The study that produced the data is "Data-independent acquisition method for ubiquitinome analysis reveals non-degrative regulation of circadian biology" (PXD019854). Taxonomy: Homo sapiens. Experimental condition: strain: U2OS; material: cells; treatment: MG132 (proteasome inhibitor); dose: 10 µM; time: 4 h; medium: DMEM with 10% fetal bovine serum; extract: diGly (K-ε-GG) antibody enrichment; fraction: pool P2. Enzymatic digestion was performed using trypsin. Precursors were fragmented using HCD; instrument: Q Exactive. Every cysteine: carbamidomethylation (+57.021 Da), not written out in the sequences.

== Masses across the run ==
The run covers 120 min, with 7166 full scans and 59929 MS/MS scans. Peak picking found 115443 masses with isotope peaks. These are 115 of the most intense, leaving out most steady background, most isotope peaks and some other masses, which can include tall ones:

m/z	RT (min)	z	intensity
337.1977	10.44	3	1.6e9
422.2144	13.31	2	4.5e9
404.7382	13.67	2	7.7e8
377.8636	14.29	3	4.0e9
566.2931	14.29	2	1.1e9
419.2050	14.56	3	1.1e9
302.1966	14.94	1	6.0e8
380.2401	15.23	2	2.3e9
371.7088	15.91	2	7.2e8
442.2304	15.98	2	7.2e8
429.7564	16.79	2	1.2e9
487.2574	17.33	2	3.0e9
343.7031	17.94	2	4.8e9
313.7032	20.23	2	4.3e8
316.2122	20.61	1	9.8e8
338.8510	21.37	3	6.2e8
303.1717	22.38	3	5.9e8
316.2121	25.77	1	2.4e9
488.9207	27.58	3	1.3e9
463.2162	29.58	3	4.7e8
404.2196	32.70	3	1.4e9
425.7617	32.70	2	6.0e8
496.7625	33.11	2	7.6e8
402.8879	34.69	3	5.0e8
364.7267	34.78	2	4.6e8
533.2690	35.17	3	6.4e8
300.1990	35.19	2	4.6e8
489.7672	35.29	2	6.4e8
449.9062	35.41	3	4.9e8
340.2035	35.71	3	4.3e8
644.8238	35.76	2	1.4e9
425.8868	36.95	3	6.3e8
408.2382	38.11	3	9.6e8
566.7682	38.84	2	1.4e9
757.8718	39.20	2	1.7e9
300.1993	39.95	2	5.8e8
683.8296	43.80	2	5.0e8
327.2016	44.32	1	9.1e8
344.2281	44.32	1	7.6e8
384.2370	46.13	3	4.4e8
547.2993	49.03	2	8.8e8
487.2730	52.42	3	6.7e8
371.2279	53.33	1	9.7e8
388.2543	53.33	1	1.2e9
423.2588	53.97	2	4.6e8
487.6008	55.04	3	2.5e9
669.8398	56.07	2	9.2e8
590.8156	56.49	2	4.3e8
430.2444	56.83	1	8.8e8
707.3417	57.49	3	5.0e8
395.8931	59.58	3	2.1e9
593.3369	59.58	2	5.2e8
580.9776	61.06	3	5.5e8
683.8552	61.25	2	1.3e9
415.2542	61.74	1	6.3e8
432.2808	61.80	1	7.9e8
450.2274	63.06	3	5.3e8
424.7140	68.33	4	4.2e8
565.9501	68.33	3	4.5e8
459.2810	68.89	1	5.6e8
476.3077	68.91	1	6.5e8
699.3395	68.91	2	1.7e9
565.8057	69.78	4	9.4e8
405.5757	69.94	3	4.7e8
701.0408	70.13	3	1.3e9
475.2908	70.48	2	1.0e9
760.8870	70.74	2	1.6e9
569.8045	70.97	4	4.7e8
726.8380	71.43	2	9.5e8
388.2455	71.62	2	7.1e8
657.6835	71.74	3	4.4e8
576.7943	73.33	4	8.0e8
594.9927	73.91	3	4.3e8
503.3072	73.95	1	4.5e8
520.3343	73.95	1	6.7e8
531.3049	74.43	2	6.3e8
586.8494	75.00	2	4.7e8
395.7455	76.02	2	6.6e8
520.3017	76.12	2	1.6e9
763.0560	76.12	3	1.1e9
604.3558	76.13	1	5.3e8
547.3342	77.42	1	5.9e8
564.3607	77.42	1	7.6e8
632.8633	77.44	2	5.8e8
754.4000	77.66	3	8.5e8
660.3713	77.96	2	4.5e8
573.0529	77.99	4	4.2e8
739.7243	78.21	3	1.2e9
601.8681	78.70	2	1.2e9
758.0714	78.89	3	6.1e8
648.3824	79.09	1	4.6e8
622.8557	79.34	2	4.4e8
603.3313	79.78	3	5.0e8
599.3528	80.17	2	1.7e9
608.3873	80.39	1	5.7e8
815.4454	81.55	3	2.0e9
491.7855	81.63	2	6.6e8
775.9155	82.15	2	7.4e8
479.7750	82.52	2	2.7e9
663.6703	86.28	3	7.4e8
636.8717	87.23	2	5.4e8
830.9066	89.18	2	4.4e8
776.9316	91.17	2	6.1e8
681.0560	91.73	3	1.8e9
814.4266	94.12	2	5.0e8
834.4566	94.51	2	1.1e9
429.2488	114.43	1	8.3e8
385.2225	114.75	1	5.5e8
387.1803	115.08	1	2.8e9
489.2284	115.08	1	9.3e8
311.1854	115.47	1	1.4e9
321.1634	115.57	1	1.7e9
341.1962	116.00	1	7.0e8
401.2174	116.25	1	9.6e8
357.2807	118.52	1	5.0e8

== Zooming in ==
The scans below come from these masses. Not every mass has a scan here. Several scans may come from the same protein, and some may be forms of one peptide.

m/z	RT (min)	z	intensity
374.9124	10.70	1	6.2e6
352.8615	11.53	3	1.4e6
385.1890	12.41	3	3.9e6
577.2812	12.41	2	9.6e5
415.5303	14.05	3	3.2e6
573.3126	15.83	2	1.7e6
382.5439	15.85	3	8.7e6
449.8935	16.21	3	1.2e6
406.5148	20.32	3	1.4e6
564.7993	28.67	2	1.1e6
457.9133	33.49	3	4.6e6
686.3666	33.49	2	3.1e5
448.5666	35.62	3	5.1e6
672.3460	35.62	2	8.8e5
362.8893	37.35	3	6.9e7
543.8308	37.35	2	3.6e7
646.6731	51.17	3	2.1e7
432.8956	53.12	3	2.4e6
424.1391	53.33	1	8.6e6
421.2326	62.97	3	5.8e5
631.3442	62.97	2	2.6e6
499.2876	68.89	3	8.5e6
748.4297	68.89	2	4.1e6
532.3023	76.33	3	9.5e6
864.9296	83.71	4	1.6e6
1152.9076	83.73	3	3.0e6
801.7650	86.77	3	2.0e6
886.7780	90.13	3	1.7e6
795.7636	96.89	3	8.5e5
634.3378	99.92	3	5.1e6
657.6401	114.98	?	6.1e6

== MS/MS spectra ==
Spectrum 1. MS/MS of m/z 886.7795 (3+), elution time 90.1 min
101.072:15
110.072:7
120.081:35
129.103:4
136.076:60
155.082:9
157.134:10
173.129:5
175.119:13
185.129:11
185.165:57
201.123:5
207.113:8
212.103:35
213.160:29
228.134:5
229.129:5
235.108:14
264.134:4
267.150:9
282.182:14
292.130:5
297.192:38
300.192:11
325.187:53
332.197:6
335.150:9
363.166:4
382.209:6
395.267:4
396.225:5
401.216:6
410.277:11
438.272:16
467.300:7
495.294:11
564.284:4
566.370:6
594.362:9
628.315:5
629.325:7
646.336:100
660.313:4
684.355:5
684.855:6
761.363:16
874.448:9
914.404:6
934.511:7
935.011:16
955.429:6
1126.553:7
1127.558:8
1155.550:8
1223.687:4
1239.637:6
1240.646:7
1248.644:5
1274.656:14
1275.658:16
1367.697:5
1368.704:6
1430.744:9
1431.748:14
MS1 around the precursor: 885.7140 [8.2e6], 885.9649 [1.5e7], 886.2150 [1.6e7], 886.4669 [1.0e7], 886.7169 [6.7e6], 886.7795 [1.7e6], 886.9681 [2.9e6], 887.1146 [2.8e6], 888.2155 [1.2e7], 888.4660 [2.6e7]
Interpreted peaks: 101.072 is Imm-Q; 110.072 is Imm-H; 120.081 is Imm-F; 136.076 is Imm-Y; 157.134 is a2; 175.119 is y1; 185.129 is b2; 332.197 is b3; 684.355 is y12-H2O++; 684.855 is y12-H2O++ isotope; 1126.553 is b9; 1127.558 is b9 isotope; 1155.550 is y19-NH3++; 1248.644 is y11; 1367.697 is y12-H2O; 1368.704 is y12-H2O isotope
Best hit: LAFFELNYQFHTTSDLQSEVIR - low, 60%
From: Intermembrane lipid transfer protein VPS13A (VPS13A, Q96RL7), if the peptide is right

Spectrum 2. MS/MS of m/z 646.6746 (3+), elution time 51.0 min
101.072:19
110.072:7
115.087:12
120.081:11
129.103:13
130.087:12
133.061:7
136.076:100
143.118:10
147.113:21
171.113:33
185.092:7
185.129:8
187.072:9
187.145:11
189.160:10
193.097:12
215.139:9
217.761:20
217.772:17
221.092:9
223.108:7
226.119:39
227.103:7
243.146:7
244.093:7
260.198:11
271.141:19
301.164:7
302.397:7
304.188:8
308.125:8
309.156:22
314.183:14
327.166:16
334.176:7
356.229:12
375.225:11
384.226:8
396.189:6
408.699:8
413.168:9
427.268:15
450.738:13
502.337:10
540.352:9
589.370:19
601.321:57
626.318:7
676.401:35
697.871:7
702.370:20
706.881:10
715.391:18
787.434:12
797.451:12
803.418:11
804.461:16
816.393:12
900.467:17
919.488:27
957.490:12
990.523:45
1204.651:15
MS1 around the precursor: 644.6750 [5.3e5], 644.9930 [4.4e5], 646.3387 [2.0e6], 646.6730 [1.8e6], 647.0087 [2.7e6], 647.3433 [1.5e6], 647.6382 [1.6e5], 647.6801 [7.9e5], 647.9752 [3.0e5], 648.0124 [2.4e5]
Interpreted peaks: 101.072 is Imm-Q; 129.103 is y1-H2O; 130.087 is y1-NH3; 136.076 is Imm-Y; 143.118 is a2; 147.113 is y1; 171.113 is b2; 185.092 is int(SP); 185.129 is int(LA); 187.072 is int(AD); 187.145 is int(TL-CO); 193.097 is int(GY-CO); 215.139 is int(TL); 221.092 is int(GY); 226.119 is int(PQ); 244.093 is int(DQ); 260.198 is y2; 308.125 is int(GYS); 309.156 is int(PQT-H2O); 327.166 is int(PQT); 334.176 is b3; 356.229 is int(K[+114.0429]I); 502.337 is y3; 589.370 is y4; 626.318 is int(PQTLAD); 676.401 is y5; 706.881 is y12-NH3++; 715.391 is y12++; 787.434 is y6-NH3; 804.461 is y6; 816.393 is b8-H2O; 919.488 is y7; 990.523 is y8; 1204.651 is y10
Best hit: IGYSSPQTLADQSSK[+114.0429]IK via the M+1 peak - high, 99%
From: Fatty acid CoA ligase Acsl3 (ACSL3, O95573)

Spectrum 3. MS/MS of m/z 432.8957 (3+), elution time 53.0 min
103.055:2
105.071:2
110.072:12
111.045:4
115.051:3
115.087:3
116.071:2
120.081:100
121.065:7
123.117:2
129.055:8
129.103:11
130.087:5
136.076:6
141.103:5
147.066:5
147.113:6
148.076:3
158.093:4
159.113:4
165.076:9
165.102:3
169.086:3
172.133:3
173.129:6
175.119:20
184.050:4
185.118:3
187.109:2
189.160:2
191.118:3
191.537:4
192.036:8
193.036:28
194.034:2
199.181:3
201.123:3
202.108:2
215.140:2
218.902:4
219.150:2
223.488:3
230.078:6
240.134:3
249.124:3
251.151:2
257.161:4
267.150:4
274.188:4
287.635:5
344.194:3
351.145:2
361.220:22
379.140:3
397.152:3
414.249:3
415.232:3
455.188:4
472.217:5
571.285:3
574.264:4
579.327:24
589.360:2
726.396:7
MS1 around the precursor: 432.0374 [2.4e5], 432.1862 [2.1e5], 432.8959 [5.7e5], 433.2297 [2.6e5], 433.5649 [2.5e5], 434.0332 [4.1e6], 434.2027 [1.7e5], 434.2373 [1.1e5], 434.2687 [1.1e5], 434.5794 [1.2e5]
Interpreted peaks: 120.081 is Imm-F; 158.093 is y1-NH3; 159.113 is int(SV-CO); 175.119 is y1; 187.109 is int(SV); 230.078 is b2; 257.161 is y2-NH3; 274.188 is y2; 344.194 is y3-NH3; 361.220 is y3; 414.249 is y4-H2O; 415.232 is y4-NH3; 455.188 is b3-NH3; 472.217 is b3; 571.285 is b4; 579.327 is y5; 726.396 is y6
Best hit: NDK[+114.0429]VFFASVR - high, 99%
From: TRAF2 and NCK-interacting protein kinase (TNIK, Q9UKE5) (or a close relative)

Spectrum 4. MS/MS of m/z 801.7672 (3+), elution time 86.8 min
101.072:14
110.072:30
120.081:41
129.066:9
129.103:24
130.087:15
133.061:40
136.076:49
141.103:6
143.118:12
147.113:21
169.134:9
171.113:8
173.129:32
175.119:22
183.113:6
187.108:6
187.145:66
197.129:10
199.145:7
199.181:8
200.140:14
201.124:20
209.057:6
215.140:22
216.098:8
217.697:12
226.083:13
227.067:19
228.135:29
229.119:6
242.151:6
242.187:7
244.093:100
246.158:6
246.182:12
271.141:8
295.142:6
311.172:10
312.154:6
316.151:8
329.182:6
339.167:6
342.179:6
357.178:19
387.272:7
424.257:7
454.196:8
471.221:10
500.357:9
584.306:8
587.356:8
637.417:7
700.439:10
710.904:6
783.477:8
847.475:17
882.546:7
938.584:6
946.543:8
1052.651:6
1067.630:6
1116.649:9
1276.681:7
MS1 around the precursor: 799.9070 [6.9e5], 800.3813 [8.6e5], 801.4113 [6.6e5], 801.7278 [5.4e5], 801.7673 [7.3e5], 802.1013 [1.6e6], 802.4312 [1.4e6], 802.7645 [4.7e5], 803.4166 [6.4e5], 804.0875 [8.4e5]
Interpreted peaks: 101.072 is Imm-Q; 129.103 is y1-H2O; 130.087 is y1-NH3; 147.113 is y1; 216.098 is a2; 226.083 is b2-H2O; 227.067 is b2-NH3; 244.093 is b2; 246.182 is y2; 329.182 is a3; 339.167 is b3-H2O; 342.179 is int(LNN); 357.178 is b3; 454.196 is b4-NH3; 471.221 is b4; 584.306 is b5; 587.356 is y5; 700.439 is y6; 783.477 is y7-CH4SO; 847.475 is y7; 882.546 is y8-CH4SO; 946.543 is y8; 1052.651 is y10-CH4SO; 1116.649 is y10; 1276.681 is y11
Best hit: DQLNITLSK[+114.0429]CGLVM[+15.9949]LNNLVK - high, 99%
From: Intermembrane lipid transfer protein VPS13A (VPS13A, Q96RL7)

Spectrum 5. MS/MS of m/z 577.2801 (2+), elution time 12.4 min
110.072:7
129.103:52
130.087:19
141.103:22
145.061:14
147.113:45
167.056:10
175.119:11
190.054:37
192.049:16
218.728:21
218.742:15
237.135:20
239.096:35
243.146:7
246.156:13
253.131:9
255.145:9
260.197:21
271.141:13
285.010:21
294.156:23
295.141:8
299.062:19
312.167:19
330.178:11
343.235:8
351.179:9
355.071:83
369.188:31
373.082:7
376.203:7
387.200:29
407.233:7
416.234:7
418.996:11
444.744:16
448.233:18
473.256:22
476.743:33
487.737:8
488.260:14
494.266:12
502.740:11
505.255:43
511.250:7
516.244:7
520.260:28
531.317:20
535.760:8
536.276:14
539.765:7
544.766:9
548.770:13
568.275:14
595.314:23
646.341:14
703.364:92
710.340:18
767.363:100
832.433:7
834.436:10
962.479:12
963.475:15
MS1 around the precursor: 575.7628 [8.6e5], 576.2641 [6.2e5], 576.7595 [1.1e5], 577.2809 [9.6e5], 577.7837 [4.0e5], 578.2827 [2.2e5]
Interpreted peaks: 129.103 is y1-H2O; 130.087 is y1-NH3; 145.061 is b2; 147.113 is y1; 260.197 is y2; 343.235 is y3-CH4SO; 369.188 is b3-H2O; 387.200 is b3; 407.233 is y3; 473.256 is y8-CH4SO++; 494.266 is y4; 505.255 is y8++; 516.244 is int(K[+114.0429]GDT); 531.317 is y5-CH4SO; 539.765 is y9-H2O++; 548.770 is y9++; 568.275 is parent-H2O++; 595.314 is y5; 646.341 is y6-CH4SO; 703.364 is y7-CH4SO; 710.340 is y6; 767.363 is y7
Best hit: GSK[+114.0429]GDTSM[+15.9949]LK - high, 99%
From: Fatty acid CoA ligase Acsl3 (ACSL3, O95573)

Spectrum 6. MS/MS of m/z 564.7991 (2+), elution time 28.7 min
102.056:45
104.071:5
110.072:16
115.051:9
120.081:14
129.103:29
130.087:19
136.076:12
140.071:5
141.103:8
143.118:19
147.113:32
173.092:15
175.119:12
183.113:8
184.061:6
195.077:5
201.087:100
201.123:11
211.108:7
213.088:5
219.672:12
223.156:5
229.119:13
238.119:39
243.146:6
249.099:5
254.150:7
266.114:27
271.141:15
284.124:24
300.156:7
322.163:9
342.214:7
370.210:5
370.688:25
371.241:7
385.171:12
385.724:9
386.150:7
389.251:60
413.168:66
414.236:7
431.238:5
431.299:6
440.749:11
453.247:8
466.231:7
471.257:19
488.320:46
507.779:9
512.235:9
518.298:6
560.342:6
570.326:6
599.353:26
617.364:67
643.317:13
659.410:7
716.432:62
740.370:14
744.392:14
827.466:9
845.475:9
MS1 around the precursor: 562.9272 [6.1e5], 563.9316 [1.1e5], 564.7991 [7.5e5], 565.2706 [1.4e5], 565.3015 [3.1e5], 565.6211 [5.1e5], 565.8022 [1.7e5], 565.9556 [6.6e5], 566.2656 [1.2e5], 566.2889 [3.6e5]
Interpreted peaks: 102.056 is Imm-E; 129.103 is y1-H2O; 130.087 is y1-NH3; 147.113 is y1; 173.092 is int(TA); 195.077 is b2-H2O; 201.087 is int(AE); 201.123 is int(EV-CO); 211.108 is int(EV-H2O); 213.088 is b2; 229.119 is int(EV); 266.114 is b3-H2O; 284.124 is b3; 300.156 is int(AEV); 342.214 is int(VK[+114.0429]); 371.241 is y2-H2O; 385.171 is a4; 389.251 is y2; 413.168 is b4; 414.236 is y6-H2O++; 453.247 is int(EVK[+114.0429]-H2O); 471.257 is int(EVK[+114.0429]); 488.320 is y3; 512.235 is b5; 570.326 is int(VEVK[+114.0429]); 599.353 is y4-H2O; 617.364 is y4; 716.432 is y5; 827.466 is y6-H2O; 845.475 is y6
Best hit: [-17.0265]-QTAEVEVK[+114.0429]K - high, 99%
From: Intermembrane lipid transfer protein VPS13A (VPS13A, Q96RL7)

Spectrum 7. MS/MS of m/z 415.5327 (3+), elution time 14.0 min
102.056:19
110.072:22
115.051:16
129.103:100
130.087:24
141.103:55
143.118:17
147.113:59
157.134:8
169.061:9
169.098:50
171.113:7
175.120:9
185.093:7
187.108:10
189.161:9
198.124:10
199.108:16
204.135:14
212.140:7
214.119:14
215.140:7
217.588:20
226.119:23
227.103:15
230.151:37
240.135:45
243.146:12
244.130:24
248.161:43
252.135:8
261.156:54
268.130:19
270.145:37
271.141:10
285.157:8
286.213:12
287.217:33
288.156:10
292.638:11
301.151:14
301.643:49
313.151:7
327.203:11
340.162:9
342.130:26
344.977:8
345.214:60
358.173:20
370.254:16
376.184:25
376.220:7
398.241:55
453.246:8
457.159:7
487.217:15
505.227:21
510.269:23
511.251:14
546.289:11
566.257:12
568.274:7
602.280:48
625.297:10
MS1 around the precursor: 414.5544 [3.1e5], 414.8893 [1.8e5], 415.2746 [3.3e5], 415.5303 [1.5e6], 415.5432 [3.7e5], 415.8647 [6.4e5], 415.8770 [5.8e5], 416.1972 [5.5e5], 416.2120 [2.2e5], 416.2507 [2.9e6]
Interpreted peaks: 102.056 is a1; 129.103 is y1-H2O; 130.087 is y1-NH3; 147.113 is y1; 169.061 is b2-H2O; 243.146 is y2-H2O; 244.130 is y2-NH3; 261.156 is y2; 268.130 is b3-H2O; 292.638 is y5-H2O++; 301.643 is y5++; 313.151 is b5-H2O++; 342.130 is int(DPE); 358.173 is y3-H2O; 376.184 is y3; 457.159 is int(DPED); 487.217 is y4-H2O; 505.227 is y4; 510.269 is b4-H2O; 511.251 is b4-NH3; 602.280 is y5; 625.297 is b5-H2O
Best hit: EGVK[+114.0429]DPEDNK - fairly high, 90%
From: Intermembrane lipid transfer protein VPS13A (VPS13A, Q96RL7)

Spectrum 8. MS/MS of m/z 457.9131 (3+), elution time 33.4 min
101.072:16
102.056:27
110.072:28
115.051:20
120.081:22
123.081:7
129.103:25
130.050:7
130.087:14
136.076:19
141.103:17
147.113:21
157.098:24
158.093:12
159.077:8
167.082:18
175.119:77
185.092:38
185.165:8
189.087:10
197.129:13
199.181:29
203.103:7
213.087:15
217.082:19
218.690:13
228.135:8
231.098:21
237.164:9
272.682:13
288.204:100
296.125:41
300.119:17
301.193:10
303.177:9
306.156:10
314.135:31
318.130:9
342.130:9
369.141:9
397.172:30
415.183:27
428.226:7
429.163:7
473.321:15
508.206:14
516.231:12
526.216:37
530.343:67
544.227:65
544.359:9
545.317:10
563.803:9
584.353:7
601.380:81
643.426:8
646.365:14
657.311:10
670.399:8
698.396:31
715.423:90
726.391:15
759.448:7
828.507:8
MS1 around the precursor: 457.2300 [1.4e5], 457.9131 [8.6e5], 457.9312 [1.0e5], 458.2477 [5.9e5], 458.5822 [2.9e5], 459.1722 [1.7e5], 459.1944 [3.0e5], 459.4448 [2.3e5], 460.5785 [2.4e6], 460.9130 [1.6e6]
Interpreted peaks: 102.056 is Imm-E; 157.098 is a2; 158.093 is y1-NH3; 167.082 is b2-H2O; 175.119 is y1; 185.092 is b2; 189.087 is int(SE-CO); 203.103 is int(ET-CO); 213.087 is int(ET-H2O); 217.082 is int(SE); 228.135 is int(IN); 231.098 is int(ET); 288.204 is y2; 296.125 is b3-H2O; 300.119 is int(SET-H2O); 301.193 is y4++; 314.135 is b3; 318.130 is int(SET); 397.172 is b4-H2O; 415.183 is b4; 428.226 is int(NAK[+114.0429]); 516.231 is a5; 526.216 is b5-H2O; 530.343 is y3; 544.227 is b5; 584.353 is y4-NH3; 601.380 is y4; 657.311 is b6; 698.396 is y5-NH3; 715.423 is y5; 828.507 is y6
Best hit: PSETEINAK[+114.0429]LR - high, 99%
From: Intermembrane lipid transfer protein VPS13A (VPS13A, Q96RL7)

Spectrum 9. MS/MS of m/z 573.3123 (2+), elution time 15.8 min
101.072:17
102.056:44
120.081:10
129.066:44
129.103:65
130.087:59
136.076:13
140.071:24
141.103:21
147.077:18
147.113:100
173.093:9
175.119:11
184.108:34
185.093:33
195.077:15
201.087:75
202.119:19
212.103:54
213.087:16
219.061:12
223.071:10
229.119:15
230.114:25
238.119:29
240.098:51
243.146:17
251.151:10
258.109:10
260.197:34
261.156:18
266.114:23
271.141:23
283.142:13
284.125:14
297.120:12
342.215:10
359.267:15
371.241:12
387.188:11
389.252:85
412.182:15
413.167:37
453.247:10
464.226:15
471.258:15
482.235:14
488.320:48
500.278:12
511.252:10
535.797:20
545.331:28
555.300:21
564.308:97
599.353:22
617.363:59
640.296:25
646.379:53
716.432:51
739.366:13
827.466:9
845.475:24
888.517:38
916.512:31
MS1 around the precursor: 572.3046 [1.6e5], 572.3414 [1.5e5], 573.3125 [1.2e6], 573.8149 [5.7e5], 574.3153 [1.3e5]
Compared with scan 6, this peptide measures about 17.03 Da heavier. Shared peaks include that scan's y1, y2, y3, y4, y5 and y6. Moved by the same mass: that scan's b2 to 230.114.
Interpreted peaks: 101.072 is a1; 102.056 is Imm-E; 129.103 is y1-H2O; 130.087 is y1-NH3; 147.113 is y1; 173.093 is int(TA); 201.087 is int(AE); 202.119 is a2; 212.103 is b2-H2O; 213.087 is b2-NH3; 229.119 is int(EV); 230.114 is b2; 283.142 is b3-H2O; 284.125 is b3-NH3; 342.215 is int(VK[+114.0429]); 371.241 is y2-H2O; 389.252 is y2; 412.182 is b4-H2O; 413.167 is b4-NH3; 453.247 is int(EVK[+114.0429]-H2O); 471.258 is int(EVK[+114.0429]); 488.320 is y3; 500.278 is y8-H2O++; 511.252 is b5-H2O; 564.308 is parent-H2O++; 599.353 is y4-H2O; 617.363 is y4; 640.296 is b6-H2O; 716.432 is y5; 739.366 is b7-H2O; 827.466 is y6-H2O; 845.475 is y6; 916.512 is y7
Best hit: QTAEVEVK[+114.0429]K - high, 99%
From: Intermembrane lipid transfer protein VPS13A (VPS13A, Q96RL7)

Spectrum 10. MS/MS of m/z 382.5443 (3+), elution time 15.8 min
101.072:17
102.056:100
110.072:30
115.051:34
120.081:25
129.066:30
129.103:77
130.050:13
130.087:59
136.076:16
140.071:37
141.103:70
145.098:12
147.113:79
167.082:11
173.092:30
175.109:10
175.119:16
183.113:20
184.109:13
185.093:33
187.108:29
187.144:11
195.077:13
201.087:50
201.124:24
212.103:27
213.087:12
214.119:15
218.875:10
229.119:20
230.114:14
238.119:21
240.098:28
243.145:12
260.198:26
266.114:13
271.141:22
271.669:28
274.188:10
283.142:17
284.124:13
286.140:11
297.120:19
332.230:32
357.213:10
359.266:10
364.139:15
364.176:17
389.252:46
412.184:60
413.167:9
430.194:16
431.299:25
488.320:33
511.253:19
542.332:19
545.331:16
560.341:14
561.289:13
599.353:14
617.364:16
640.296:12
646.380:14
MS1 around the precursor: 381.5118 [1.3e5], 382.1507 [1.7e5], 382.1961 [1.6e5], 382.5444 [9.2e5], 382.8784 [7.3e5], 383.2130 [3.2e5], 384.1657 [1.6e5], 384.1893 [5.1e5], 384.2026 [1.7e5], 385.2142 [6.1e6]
The same neutral mass as scan 9, in a different charge state and at about the same time. The peaks in common include scan 9's b2, y1, y2, y3 and y4.
Interpreted peaks: 101.072 is a1; 102.056 is Imm-E; 129.103 is y1-H2O; 130.087 is y1-NH3; 147.113 is y1; 212.103 is b2-H2O; 213.087 is b2-NH3; 230.114 is b2; 283.142 is b3-H2O; 284.124 is b3-NH3; 389.252 is y2; 412.184 is b4-H2O; 413.167 is b4-NH3; 430.194 is b4; 488.320 is y3; 511.253 is b5-H2O; 599.353 is y4-H2O; 617.364 is y4; 640.296 is b6-H2O
Best hit: QTAEVEVK[+114.0429]K - high, 99%
From: Intermembrane lipid transfer protein VPS13A (VPS13A, Q96RL7)

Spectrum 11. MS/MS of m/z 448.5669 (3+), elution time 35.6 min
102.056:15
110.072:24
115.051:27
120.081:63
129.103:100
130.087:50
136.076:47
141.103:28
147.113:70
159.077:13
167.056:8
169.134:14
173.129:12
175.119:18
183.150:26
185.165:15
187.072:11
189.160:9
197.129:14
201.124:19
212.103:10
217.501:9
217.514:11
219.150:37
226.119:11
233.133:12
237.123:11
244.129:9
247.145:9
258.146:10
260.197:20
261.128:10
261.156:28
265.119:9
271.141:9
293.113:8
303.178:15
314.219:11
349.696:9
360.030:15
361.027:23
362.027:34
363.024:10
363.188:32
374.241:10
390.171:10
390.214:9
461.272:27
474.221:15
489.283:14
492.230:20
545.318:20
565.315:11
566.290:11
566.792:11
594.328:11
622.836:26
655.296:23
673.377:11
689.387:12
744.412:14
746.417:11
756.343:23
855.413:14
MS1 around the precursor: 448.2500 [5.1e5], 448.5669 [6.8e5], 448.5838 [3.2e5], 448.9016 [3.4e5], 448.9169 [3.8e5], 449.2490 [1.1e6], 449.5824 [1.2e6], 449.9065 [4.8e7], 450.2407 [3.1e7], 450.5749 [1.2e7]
Interpreted peaks: 102.056 is Imm-E; 120.081 is Imm-F; 129.103 is y1-H2O; 130.087 is y1-NH3; 136.076 is Imm-Y; 147.113 is y1; 219.150 is a2; 247.145 is b2; 258.146 is y2-H2O; 363.188 is y3; 474.221 is y4-H2O; 489.283 is b3; 492.230 is y4; 655.296 is y5; 756.343 is y6; 855.413 is y7
Best hit: VFK[+114.0429]VTYESEK - high, 99%
From: Intermembrane lipid transfer protein VPS13A (VPS13A, Q96RL7)

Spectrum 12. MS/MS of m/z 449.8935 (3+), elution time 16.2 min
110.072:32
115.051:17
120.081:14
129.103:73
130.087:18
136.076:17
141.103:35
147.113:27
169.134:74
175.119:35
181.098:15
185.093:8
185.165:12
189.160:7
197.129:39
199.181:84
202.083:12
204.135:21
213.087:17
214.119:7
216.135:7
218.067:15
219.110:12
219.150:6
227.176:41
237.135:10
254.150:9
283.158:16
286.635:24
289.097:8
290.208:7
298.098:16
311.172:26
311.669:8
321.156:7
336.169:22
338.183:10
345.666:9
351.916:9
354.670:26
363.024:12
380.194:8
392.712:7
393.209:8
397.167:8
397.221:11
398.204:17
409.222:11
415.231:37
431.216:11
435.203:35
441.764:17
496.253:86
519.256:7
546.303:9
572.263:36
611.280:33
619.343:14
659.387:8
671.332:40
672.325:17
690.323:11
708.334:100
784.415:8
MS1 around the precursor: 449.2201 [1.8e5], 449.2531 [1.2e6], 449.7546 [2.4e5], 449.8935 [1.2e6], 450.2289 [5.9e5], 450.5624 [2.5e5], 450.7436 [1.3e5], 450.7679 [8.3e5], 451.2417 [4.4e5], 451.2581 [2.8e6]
Interpreted peaks: 136.076 is Imm-Y; 169.134 is a2; 175.119 is y1; 197.129 is b2; 311.172 is b3; 311.669 is b5-H2O++; 321.156 is y2-NH3; 338.183 is y2; 345.666 is y6-H2O++; 354.670 is y6++; 380.194 is b4-H2O; 398.204 is b4; 409.222 is y3; 496.253 is y4; 519.256 is y8++; 611.280 is y5; 690.323 is y6-H2O; 708.334 is y6
Best hit: PVNSK[+114.0429]PDSAYR - high, 99%
From: Fatty acid CoA ligase Acsl3 (ACSL3, O95573)

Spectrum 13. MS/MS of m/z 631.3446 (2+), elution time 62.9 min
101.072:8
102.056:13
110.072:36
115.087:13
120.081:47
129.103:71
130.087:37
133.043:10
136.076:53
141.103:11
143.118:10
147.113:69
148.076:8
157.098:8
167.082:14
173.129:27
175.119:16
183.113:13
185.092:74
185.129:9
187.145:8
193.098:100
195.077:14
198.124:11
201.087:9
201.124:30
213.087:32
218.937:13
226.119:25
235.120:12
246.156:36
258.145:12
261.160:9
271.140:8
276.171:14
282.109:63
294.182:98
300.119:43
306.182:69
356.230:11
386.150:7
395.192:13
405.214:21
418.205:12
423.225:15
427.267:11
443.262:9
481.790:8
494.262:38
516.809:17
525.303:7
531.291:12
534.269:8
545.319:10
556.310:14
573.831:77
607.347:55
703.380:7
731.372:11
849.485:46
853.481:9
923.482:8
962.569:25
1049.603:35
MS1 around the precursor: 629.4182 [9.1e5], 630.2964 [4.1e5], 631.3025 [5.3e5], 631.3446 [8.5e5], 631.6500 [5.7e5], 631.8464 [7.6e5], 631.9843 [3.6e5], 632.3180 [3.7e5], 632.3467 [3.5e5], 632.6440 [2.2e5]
Interpreted peaks: 102.056 is Imm-E; 120.081 is Imm-F; 129.103 is y1-H2O; 130.087 is y1-NH3; 147.113 is y1; 173.129 is int(SL-CO); 183.113 is int(SL-H2O); 185.092 is a2; 185.129 is int(LA); 195.077 is b2-H2O; 201.087 is int(AE); 201.124 is int(SL); 213.087 is b2; 276.171 is y2-H2O; 282.109 is b3-H2O; 294.182 is y2; 300.119 is b3; 356.230 is int(LK[+114.0429]); 395.192 is b4-H2O; 405.214 is y3-H2O; 423.225 is y3; 427.267 is int(K[+114.0429]LA); 443.262 is int(SLK[+114.0429]); 481.790 is y7++; 494.262 is y4; 525.303 is y8++; 556.310 is int(K[+114.0429]LAE); 573.831 is y9++; 607.347 is y5; 849.485 is y6; 962.569 is y7; 1049.603 is y8
Best hit: DPSLK[+114.0429]LAEFK - high, 99%
From: Intermembrane lipid transfer protein VPS13A (VPS13A, Q96RL7)

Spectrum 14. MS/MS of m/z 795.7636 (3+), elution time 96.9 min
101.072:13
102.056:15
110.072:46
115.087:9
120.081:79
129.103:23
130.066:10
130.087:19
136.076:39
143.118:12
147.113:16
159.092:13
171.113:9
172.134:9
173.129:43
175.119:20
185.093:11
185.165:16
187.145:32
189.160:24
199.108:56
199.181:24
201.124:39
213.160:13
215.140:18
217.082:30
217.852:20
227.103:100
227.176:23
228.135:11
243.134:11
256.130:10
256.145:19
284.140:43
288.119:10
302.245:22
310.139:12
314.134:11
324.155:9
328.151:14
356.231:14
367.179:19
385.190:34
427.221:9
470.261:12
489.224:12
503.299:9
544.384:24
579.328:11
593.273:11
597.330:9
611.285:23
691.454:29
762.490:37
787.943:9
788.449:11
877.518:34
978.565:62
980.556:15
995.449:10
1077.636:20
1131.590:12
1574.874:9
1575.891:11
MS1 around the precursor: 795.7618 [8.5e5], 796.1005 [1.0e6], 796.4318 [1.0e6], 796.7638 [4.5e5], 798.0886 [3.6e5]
Interpreted peaks: 102.056 is Imm-E; 120.081 is Imm-F; 159.092 is Imm-W; 173.129 is a2; 175.119 is y1; 201.124 is b2; 288.119 is int(ETG); 314.134 is int(SPE); 324.155 is int(PEP); 427.221 is b4; 544.384 is y4; 691.454 is y5; 762.490 is y6; 787.943 is y14++; 788.449 is y14++ isotope; 877.518 is y7; 978.565 is y8; 1077.636 is y9; 1574.874 is y14; 1575.891 is y14 isotope
Best hit: LSPEPWTPETGLVTDAFKLKR - high, 99%
From: Fatty acid CoA ligase Acsl3 (ACSL3, O95573) (or a close relative)

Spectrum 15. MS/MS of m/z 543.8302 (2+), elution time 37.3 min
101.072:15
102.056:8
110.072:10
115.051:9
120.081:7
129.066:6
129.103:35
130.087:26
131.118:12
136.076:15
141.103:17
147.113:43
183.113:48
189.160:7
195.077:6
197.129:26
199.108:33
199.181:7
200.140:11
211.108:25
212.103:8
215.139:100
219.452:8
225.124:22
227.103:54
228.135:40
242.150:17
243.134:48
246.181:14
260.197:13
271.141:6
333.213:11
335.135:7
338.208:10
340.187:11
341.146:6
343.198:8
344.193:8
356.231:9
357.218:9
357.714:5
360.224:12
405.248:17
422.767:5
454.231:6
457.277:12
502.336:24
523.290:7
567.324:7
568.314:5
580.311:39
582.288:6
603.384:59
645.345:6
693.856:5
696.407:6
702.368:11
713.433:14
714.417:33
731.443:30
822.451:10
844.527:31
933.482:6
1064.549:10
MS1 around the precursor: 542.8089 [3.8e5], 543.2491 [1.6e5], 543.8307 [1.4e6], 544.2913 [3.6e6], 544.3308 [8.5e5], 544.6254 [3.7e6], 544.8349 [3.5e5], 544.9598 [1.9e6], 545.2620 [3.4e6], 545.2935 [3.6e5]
Interpreted peaks: 101.072 is Imm-Q; 102.056 is a1; 129.103 is y1-H2O; 130.087 is y1-NH3; 147.113 is y1; 215.139 is a2; 225.124 is b2-H2O; 242.150 is int(LQ); 243.134 is b2; 260.197 is y2; 338.208 is b3-H2O; 343.198 is int(LQT); 344.193 is int(TK[+114.0429]); 356.231 is int(K[+114.0429]L); 357.218 is y5-H2O++; 357.714 is y5-NH3++; 422.767 is y6++; 457.277 is int(TK[+114.0429]L); 502.336 is y3; 603.384 is y4; 713.433 is y5-H2O; 714.417 is y5-NH3; 731.443 is y5; 844.527 is y6
Best hit: ELLQTK[+114.0429]LK - medium, 75% / EIIQTK[+114.0429]LK - very low, 20%
Mass alone cannot separate the I and L versions.
From: Fatty acid CoA ligase Acsl3 (ACSL3, O95573) (or a close relative)

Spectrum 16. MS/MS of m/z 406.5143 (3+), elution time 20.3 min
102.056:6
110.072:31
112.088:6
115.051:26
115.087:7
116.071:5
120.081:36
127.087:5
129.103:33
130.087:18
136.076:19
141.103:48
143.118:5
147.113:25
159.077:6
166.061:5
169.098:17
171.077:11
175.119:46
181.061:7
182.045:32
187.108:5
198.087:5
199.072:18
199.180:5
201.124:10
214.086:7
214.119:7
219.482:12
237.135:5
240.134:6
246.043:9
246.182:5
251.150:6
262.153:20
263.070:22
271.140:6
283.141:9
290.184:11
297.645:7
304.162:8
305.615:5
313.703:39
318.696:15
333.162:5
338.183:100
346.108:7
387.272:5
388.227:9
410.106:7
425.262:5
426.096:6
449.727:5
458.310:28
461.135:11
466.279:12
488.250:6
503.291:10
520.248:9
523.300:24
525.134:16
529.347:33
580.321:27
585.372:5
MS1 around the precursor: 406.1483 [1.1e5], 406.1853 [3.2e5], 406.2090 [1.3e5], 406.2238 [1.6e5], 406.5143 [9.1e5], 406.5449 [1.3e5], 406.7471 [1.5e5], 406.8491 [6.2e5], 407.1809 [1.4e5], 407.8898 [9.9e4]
Interpreted peaks: 112.088 is Imm-R-NH3; 136.076 is Imm-Y; 175.119 is y1; 199.072 is b2-CH4SO; 263.070 is b2; 338.183 is y2; 346.108 is b3-CH4SO; 410.106 is b3; 461.135 is b4-CH4SO; 525.134 is b4; 580.321 is y3
Best hit: DM[+15.9949]M[+15.9949]DIK[+114.0429]YR - high, 99%
From: Intermembrane lipid transfer protein VPS13A (VPS13A, Q96RL7)

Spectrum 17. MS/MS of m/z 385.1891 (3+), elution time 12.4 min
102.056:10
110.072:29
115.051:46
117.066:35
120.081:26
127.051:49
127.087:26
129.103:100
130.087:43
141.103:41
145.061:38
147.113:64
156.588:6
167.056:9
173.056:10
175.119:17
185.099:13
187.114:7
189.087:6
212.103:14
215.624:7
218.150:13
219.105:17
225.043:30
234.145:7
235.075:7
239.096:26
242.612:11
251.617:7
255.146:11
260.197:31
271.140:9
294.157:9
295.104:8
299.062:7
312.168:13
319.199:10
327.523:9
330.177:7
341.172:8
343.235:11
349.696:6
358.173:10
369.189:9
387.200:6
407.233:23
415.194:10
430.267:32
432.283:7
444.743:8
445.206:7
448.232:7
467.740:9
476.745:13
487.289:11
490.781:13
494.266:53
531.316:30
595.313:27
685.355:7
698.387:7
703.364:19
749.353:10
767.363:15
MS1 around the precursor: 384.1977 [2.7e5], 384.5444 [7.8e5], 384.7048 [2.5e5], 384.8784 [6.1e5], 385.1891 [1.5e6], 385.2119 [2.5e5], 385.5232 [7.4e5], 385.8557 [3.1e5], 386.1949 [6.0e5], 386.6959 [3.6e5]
The same neutral mass as scan 5, in a different charge state and at about the same time. The peaks in common include scan 5's b2, b3, y1, y2, y3, y4, y5 and y7.
Interpreted peaks: 117.066 is a2; 127.051 is b2-H2O; 129.103 is y1-H2O; 130.087 is y1-NH3; 145.061 is b2; 147.113 is y1; 185.099 is b3-H2O++; 260.197 is y2; 343.235 is y3-CH4SO; 369.189 is b3-H2O; 387.200 is b3; 407.233 is y3; 415.194 is int(K[+114.0429]GD); 430.267 is y4-CH4SO; 494.266 is y4; 531.316 is y5-CH4SO; 595.313 is y5; 703.364 is y7-CH4SO; 749.353 is y7-H2O; 767.363 is y7
Best hit: GSK[+114.0429]GDTSM[+15.9949]LK - high, 99%
From: Fatty acid CoA ligase Acsl3 (ACSL3, O95573)

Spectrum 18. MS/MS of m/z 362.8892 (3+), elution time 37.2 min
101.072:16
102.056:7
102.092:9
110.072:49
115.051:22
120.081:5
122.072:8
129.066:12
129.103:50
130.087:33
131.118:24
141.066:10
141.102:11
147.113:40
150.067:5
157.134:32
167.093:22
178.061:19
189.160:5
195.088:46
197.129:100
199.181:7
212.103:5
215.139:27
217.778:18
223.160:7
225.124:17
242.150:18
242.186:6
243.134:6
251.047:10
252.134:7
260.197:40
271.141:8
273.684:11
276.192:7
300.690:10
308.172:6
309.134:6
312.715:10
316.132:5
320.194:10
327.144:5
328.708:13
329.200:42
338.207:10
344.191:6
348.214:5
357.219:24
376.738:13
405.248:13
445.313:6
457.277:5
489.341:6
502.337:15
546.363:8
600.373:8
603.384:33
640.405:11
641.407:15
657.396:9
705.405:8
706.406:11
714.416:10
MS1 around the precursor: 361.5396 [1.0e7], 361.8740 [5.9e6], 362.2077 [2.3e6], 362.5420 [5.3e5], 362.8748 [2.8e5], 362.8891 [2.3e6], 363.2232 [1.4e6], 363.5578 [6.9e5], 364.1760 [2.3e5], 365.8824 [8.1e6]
Interpreted peaks: 101.072 is Imm-Q; 102.056 is a1; 129.103 is y1-H2O; 130.087 is y1-NH3; 147.113 is y1; 215.139 is a2; 225.124 is b2-H2O; 242.186 is y2-H2O; 243.134 is b2; 260.197 is y2; 338.207 is b3-H2O; 457.277 is int(TK[+114.0429]L); 502.337 is y3; 603.384 is y4; 714.416 is y5-NH3
Best hit: ELLQTK[+114.0429]LK - medium, 75% / EIIQTK[+114.0429]LK - very low, 20%
Mass alone cannot separate the I and L versions.
From: Fatty acid CoA ligase Acsl3 (ACSL3, O95573) (or a close relative)

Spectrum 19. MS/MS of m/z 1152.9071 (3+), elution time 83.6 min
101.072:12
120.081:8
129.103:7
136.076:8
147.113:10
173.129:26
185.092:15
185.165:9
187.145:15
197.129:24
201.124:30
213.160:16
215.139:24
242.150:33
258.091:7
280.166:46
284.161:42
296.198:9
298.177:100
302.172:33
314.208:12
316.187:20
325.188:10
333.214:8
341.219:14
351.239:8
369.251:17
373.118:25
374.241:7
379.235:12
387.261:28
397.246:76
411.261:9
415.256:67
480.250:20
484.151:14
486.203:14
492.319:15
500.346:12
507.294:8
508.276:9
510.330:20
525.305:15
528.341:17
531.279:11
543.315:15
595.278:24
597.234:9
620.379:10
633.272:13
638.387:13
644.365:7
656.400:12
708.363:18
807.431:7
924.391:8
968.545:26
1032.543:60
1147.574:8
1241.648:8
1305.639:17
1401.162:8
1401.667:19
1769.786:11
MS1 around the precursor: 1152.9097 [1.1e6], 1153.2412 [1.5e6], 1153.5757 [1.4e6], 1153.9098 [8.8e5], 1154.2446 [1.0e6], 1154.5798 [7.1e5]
Interpreted peaks: 101.072 is Imm-Q; 120.081 is Imm-F; 129.103 is y1-H2O; 136.076 is Imm-Y; 147.113 is y1; 173.129 is int(TV-CO); 185.165 is int(VL-CO); 187.145 is a2; 197.129 is b2-H2O; 201.124 is int(TV); 213.160 is int(VL); 215.139 is b2; 242.150 is int(LQ); 258.091 is int(PC); 284.161 is int(TTV-H2O); 296.198 is int(TVL-H2O); 298.177 is b3-H2O; 302.172 is int(TTV); 314.208 is int(TVL); 316.187 is b3; 325.188 is int(PQV); 333.214 is y3; 341.219 is int(VLQ); 373.118 is int(PCD); 387.261 is a4; 397.246 is b4-H2O; 415.256 is b4; 480.250 is y4; 486.203 is int(PCDL); 500.346 is a5; 510.330 is b5-H2O; 528.341 is b5; 531.279 is y5-CH4SO; 595.278 is y5; 633.272 is int(PCDLF); 638.387 is b6-H2O; 644.365 is y6-CH4SO; 656.400 is b6; 708.363 is y6; 807.431 is y7; 968.545 is y9-CH4SO; 1032.543 is y9; 1147.574 is y10; 1241.648 is y12-CH4SO; 1305.639 is y12; 1401.162 is y23++; 1401.667 is y23++ isotope
Best hit: ITTVLQPCDLFYQTTQK[+114.0429]GTDPQVIDM[+15.9949]SVK - high, 99%
From: Intermembrane lipid transfer protein VPS13A (VPS13A, Q96RL7)

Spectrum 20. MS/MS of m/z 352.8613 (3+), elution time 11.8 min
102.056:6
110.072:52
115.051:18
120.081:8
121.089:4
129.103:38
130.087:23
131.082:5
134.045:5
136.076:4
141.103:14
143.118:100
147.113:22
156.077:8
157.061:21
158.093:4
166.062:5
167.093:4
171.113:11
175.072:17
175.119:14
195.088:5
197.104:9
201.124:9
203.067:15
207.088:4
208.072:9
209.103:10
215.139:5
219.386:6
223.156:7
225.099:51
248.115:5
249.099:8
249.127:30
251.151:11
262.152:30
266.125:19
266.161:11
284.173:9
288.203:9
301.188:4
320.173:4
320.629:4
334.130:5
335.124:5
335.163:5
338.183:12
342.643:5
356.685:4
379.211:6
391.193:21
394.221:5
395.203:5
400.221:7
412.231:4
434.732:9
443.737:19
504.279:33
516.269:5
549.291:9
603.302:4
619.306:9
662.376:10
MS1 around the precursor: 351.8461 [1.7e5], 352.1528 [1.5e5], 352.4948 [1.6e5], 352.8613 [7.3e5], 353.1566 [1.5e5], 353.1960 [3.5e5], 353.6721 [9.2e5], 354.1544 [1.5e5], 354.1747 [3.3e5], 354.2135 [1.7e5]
Interpreted peaks: 110.072 is Imm-H; 129.103 is y1-H2O; 130.087 is y1-NH3; 143.118 is a2; 147.113 is y1; 171.113 is b2; 266.161 is y2-H2O; 284.173 is y2; 320.173 is int(LSH-H2O); 338.183 is int(LSH); 379.211 is int(LHQ); 394.221 is y3-H2O; 395.203 is b4; 400.221 is y6++; 412.231 is y3; 434.732 is y7-H2O++; 443.737 is y7++; 516.269 is int(HLHQ); 549.291 is y4; 662.376 is y5
Best hit: GLSHLHQHK - high, 99%
From: TRAF2 and NCK-interacting protein kinase (TNIK, Q9UKE5)

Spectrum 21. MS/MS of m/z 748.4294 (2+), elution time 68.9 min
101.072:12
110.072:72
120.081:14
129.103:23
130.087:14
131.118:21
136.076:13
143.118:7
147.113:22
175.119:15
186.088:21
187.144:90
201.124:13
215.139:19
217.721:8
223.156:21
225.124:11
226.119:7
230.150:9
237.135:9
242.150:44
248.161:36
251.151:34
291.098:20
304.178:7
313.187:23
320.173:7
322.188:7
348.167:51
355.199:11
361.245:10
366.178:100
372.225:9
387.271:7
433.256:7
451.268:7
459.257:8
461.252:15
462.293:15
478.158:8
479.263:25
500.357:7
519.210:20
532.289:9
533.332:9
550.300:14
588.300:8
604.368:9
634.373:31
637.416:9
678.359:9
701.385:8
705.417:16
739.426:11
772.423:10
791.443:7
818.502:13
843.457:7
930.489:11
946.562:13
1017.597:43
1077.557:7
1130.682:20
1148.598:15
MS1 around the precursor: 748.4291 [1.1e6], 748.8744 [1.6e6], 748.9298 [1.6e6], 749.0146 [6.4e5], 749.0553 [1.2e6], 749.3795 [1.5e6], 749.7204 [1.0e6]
Interpreted peaks: 101.072 is Imm-Q; 110.072 is Imm-H; 129.103 is y1-H2O; 130.087 is y1-NH3; 147.113 is y1; 187.144 is int(LT-CO); 201.124 is a2; 215.139 is int(LT); 223.156 is int(HL-CO); 230.150 is y2-H2O; 237.135 is int(VH); 242.150 is int(QL); 248.161 is y2; 251.151 is int(HL); 313.187 is int(LAQ); 322.188 is int(HLA); 348.167 is b3-H2O; 361.245 is y3; 366.178 is b3; 451.268 is a4; 461.252 is b4-H2O; 462.293 is y4; 479.263 is b4; 532.289 is b5-H2O; 533.332 is y5; 550.300 is b5; 604.368 is y6; 634.373 is y12++; 678.359 is b6; 705.417 is y7; 739.426 is parent-H2O++; 791.443 is b7; 818.502 is y8; 946.562 is y9; 1017.597 is y10; 1130.682 is y11
Best hit: EVHLAQLTAATLTK - high, 99%
From: Intermembrane lipid transfer protein VPS13A (VPS13A, Q96RL7)

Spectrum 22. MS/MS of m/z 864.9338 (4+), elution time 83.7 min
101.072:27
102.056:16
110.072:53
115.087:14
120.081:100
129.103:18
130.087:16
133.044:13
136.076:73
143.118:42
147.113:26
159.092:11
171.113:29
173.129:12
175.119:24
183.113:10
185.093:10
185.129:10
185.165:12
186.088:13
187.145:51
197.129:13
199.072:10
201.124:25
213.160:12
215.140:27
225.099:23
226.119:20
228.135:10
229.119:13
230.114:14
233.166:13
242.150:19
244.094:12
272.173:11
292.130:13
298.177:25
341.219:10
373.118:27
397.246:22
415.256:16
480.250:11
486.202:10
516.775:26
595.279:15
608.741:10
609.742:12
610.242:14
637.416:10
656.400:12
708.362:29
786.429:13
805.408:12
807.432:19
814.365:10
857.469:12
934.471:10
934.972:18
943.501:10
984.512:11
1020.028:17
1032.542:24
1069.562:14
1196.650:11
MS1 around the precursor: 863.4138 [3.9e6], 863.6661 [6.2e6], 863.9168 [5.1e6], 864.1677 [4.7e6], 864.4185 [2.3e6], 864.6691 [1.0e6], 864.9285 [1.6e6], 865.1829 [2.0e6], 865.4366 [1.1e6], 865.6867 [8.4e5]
The same neutral mass as scan 19, in a different charge state and at about the same time. The peaks in common include scan 19's b4, b6, y1, y4, y5, y6, y7 and y9.
Interpreted peaks: 101.072 is Imm-Q; 120.081 is Imm-F; 129.103 is y1-H2O; 130.087 is y1-NH3; 133.044 is Imm-C(cam); 136.076 is Imm-Y; 147.113 is y1; 173.129 is int(TV-CO); 183.113 is int(TV-H2O); 185.165 is int(VL-CO); 187.145 is a2; 197.129 is b2-H2O; 201.124 is int(TV); 213.160 is int(VL); 215.140 is b2; 226.119 is int(QP); 228.135 is int(QV); 229.119 is int(DL); 230.114 is int(QT); 242.150 is int(LQ); 292.130 is int(YQ); 298.177 is b3-H2O; 341.219 is int(VLQ); 373.118 is int(PCD); 397.246 is b4-H2O; 415.256 is b4; 480.250 is y4; 486.202 is int(PCDL); 516.775 is y9++; 595.279 is y5; 656.400 is b6; 708.362 is y6; 807.432 is y7; 1032.542 is y9
Best hit: ITTVLQPCDLFYQTTQK[+114.0429]GTDPQVIDM[+15.9949]SVK - fairly high, 90%
From: Intermembrane lipid transfer protein VPS13A (VPS13A, Q96RL7)

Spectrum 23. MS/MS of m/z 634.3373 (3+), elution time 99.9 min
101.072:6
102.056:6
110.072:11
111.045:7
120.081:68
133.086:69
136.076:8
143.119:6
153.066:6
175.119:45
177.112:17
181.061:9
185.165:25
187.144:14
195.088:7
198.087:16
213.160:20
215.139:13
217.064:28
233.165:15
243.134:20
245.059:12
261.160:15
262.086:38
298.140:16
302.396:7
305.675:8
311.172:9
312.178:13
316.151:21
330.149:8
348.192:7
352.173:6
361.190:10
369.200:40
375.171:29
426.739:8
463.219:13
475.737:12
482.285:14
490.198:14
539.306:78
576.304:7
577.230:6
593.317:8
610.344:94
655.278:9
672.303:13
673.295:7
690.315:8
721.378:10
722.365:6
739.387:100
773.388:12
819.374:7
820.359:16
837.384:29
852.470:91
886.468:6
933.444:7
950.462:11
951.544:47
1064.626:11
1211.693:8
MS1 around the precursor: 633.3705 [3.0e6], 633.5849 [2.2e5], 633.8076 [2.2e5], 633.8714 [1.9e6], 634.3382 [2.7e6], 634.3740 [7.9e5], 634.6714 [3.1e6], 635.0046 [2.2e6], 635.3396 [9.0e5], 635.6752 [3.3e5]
Interpreted peaks: 102.056 is Imm-E; 110.072 is Imm-H; 120.081 is Imm-F; 175.119 is y1; 185.165 is int(IV-CO); 195.088 is int(GH); 198.087 is b2-CH4SO; 213.160 is int(IV); 215.139 is int(LE-CO); 233.165 is int(IF-CO); 243.134 is int(LE); 245.059 is b2-NH3; 261.160 is int(IF); 262.086 is b2; 298.140 is int(IDS-H2O); 305.675 is y6++; 311.172 is b3-CH4SO; 312.178 is y2; 316.151 is int(IDS); 348.192 is int(SIF); 352.173 is y3-NH3; 361.190 is y7-H2O++; 369.200 is y3; 375.171 is b3; 426.739 is y8++; 463.219 is int(DSIF); 482.285 is y4; 490.198 is b4; 539.306 is y5; 577.230 is b5; 593.317 is y6-NH3; 610.344 is y6; 672.303 is b6-H2O; 673.295 is b6-NH3; 690.315 is b6; 721.378 is y7-H2O; 722.365 is y7-NH3; 739.387 is y7; 773.388 is b7-CH4SO; 819.374 is b7-H2O; 820.359 is b7-NH3; 837.384 is b7; 852.470 is y8; 886.468 is b8-CH4SO; 933.444 is b8-NH3; 950.462 is b8; 951.544 is y9; 1064.626 is y10; 1211.693 is y11
Best hit: M[+15.9949]NIDSIFIVLEAGIGHR - high, 99%
From: Intermembrane lipid transfer protein VPS13A (VPS13A, Q96RL7)

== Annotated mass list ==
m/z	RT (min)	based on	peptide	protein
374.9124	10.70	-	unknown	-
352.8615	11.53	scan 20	GLSHLHQHK	TNIK
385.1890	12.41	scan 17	GSK[+114.0429]GDTSM[+15.9949]LK	ACSL3
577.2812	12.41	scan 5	GSK[+114.0429]GDTSM[+15.9949]LK	ACSL3
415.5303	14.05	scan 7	EGVK[+114.0429]DPEDNK	VPS13A
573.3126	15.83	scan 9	QTAEVEVK[+114.0429]K	VPS13A
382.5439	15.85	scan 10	QTAEVEVK[+114.0429]K	VPS13A
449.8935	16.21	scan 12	PVNSK[+114.0429]PDSAYR	ACSL3
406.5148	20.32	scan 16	DM[+15.9949]M[+15.9949]DIK[+114.0429]YR	VPS13A
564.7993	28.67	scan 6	[-17.0265]-QTAEVEVK[+114.0429]K	VPS13A
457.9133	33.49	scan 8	PSETEINAK[+114.0429]LR	VPS13A
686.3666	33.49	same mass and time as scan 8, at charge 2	PSETEINAK[+114.0429]LR	VPS13A
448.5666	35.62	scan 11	VFK[+114.0429]VTYESEK	VPS13A
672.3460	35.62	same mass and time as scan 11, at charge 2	VFK[+114.0429]VTYESEK	VPS13A
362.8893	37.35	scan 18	ELLQTK[+114.0429]LK (I or L uncertain)	ACSL3 (or a close relative)
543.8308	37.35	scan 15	ELLQTK[+114.0429]LK (I or L uncertain)	ACSL3 (or a close relative)
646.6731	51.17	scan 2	IGYSSPQTLADQSSK[+114.0429]IK via the M+1 peak	ACSL3
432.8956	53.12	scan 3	NDK[+114.0429]VFFASVR	TNIK (or a close relative)
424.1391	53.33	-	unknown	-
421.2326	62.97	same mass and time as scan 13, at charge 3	DPSLK[+114.0429]LAEFK	VPS13A
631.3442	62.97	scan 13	DPSLK[+114.0429]LAEFK	VPS13A
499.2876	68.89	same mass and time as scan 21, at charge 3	EVHLAQLTAATLTK	VPS13A
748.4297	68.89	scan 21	EVHLAQLTAATLTK	VPS13A
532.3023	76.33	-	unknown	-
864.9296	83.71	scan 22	ITTVLQPCDLFYQTTQK[+114.0429]GTDPQVIDM[+15.9949]SVK	VPS13A
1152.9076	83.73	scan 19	ITTVLQPCDLFYQTTQK[+114.0429]GTDPQVIDM[+15.9949]SVK	VPS13A
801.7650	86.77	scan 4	DQLNITLSK[+114.0429]CGLVM[+15.9949]LNNLVK	VPS13A
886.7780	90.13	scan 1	LAFFELNYQFHTTSDLQSEVIR (uncertain)	VPS13A, if the peptide is right
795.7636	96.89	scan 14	LSPEPWTPETGLVTDAFKLKR	ACSL3 (or a close relative)
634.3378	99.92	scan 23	M[+15.9949]NIDSIFIVLEAGIGHR	VPS13A
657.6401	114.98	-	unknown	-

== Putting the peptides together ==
- Scans 2, 5, 12, 14, 15, 17 and 18: 5 peptides of Fatty acid CoA ligase Acsl3 (ACSL3, O95573). These scans cover residues 59-69, 215-222, 349-365, 367-376 and 682-702 of its 720 residues. 2 of the peptides could also come from a close relative.
- Scans 3 and 20: 2 peptides of TRAF2 and NCK-interacting protein kinase (TNIK, Q9UKE5). These scans cover residues 140-148 and 1331-1340 of its 1360 residues. 1 of the peptides could also come from a close relative.
- Scans 4, 6, 7, 8, 9, 10, 11, 13, 16, 19, 21, 22 and 23: 10 peptides of Intermembrane lipid transfer protein VPS13A (VPS13A, Q96RL7). These scans cover residues 403-411, 419-428, 610-623, 1088-1098, 1422-1431, 1483-1490, 1619-1647, 1724-1740, 1839-1858 and 2507-2516 of its 3174 residues. Scan 1 may belong here too.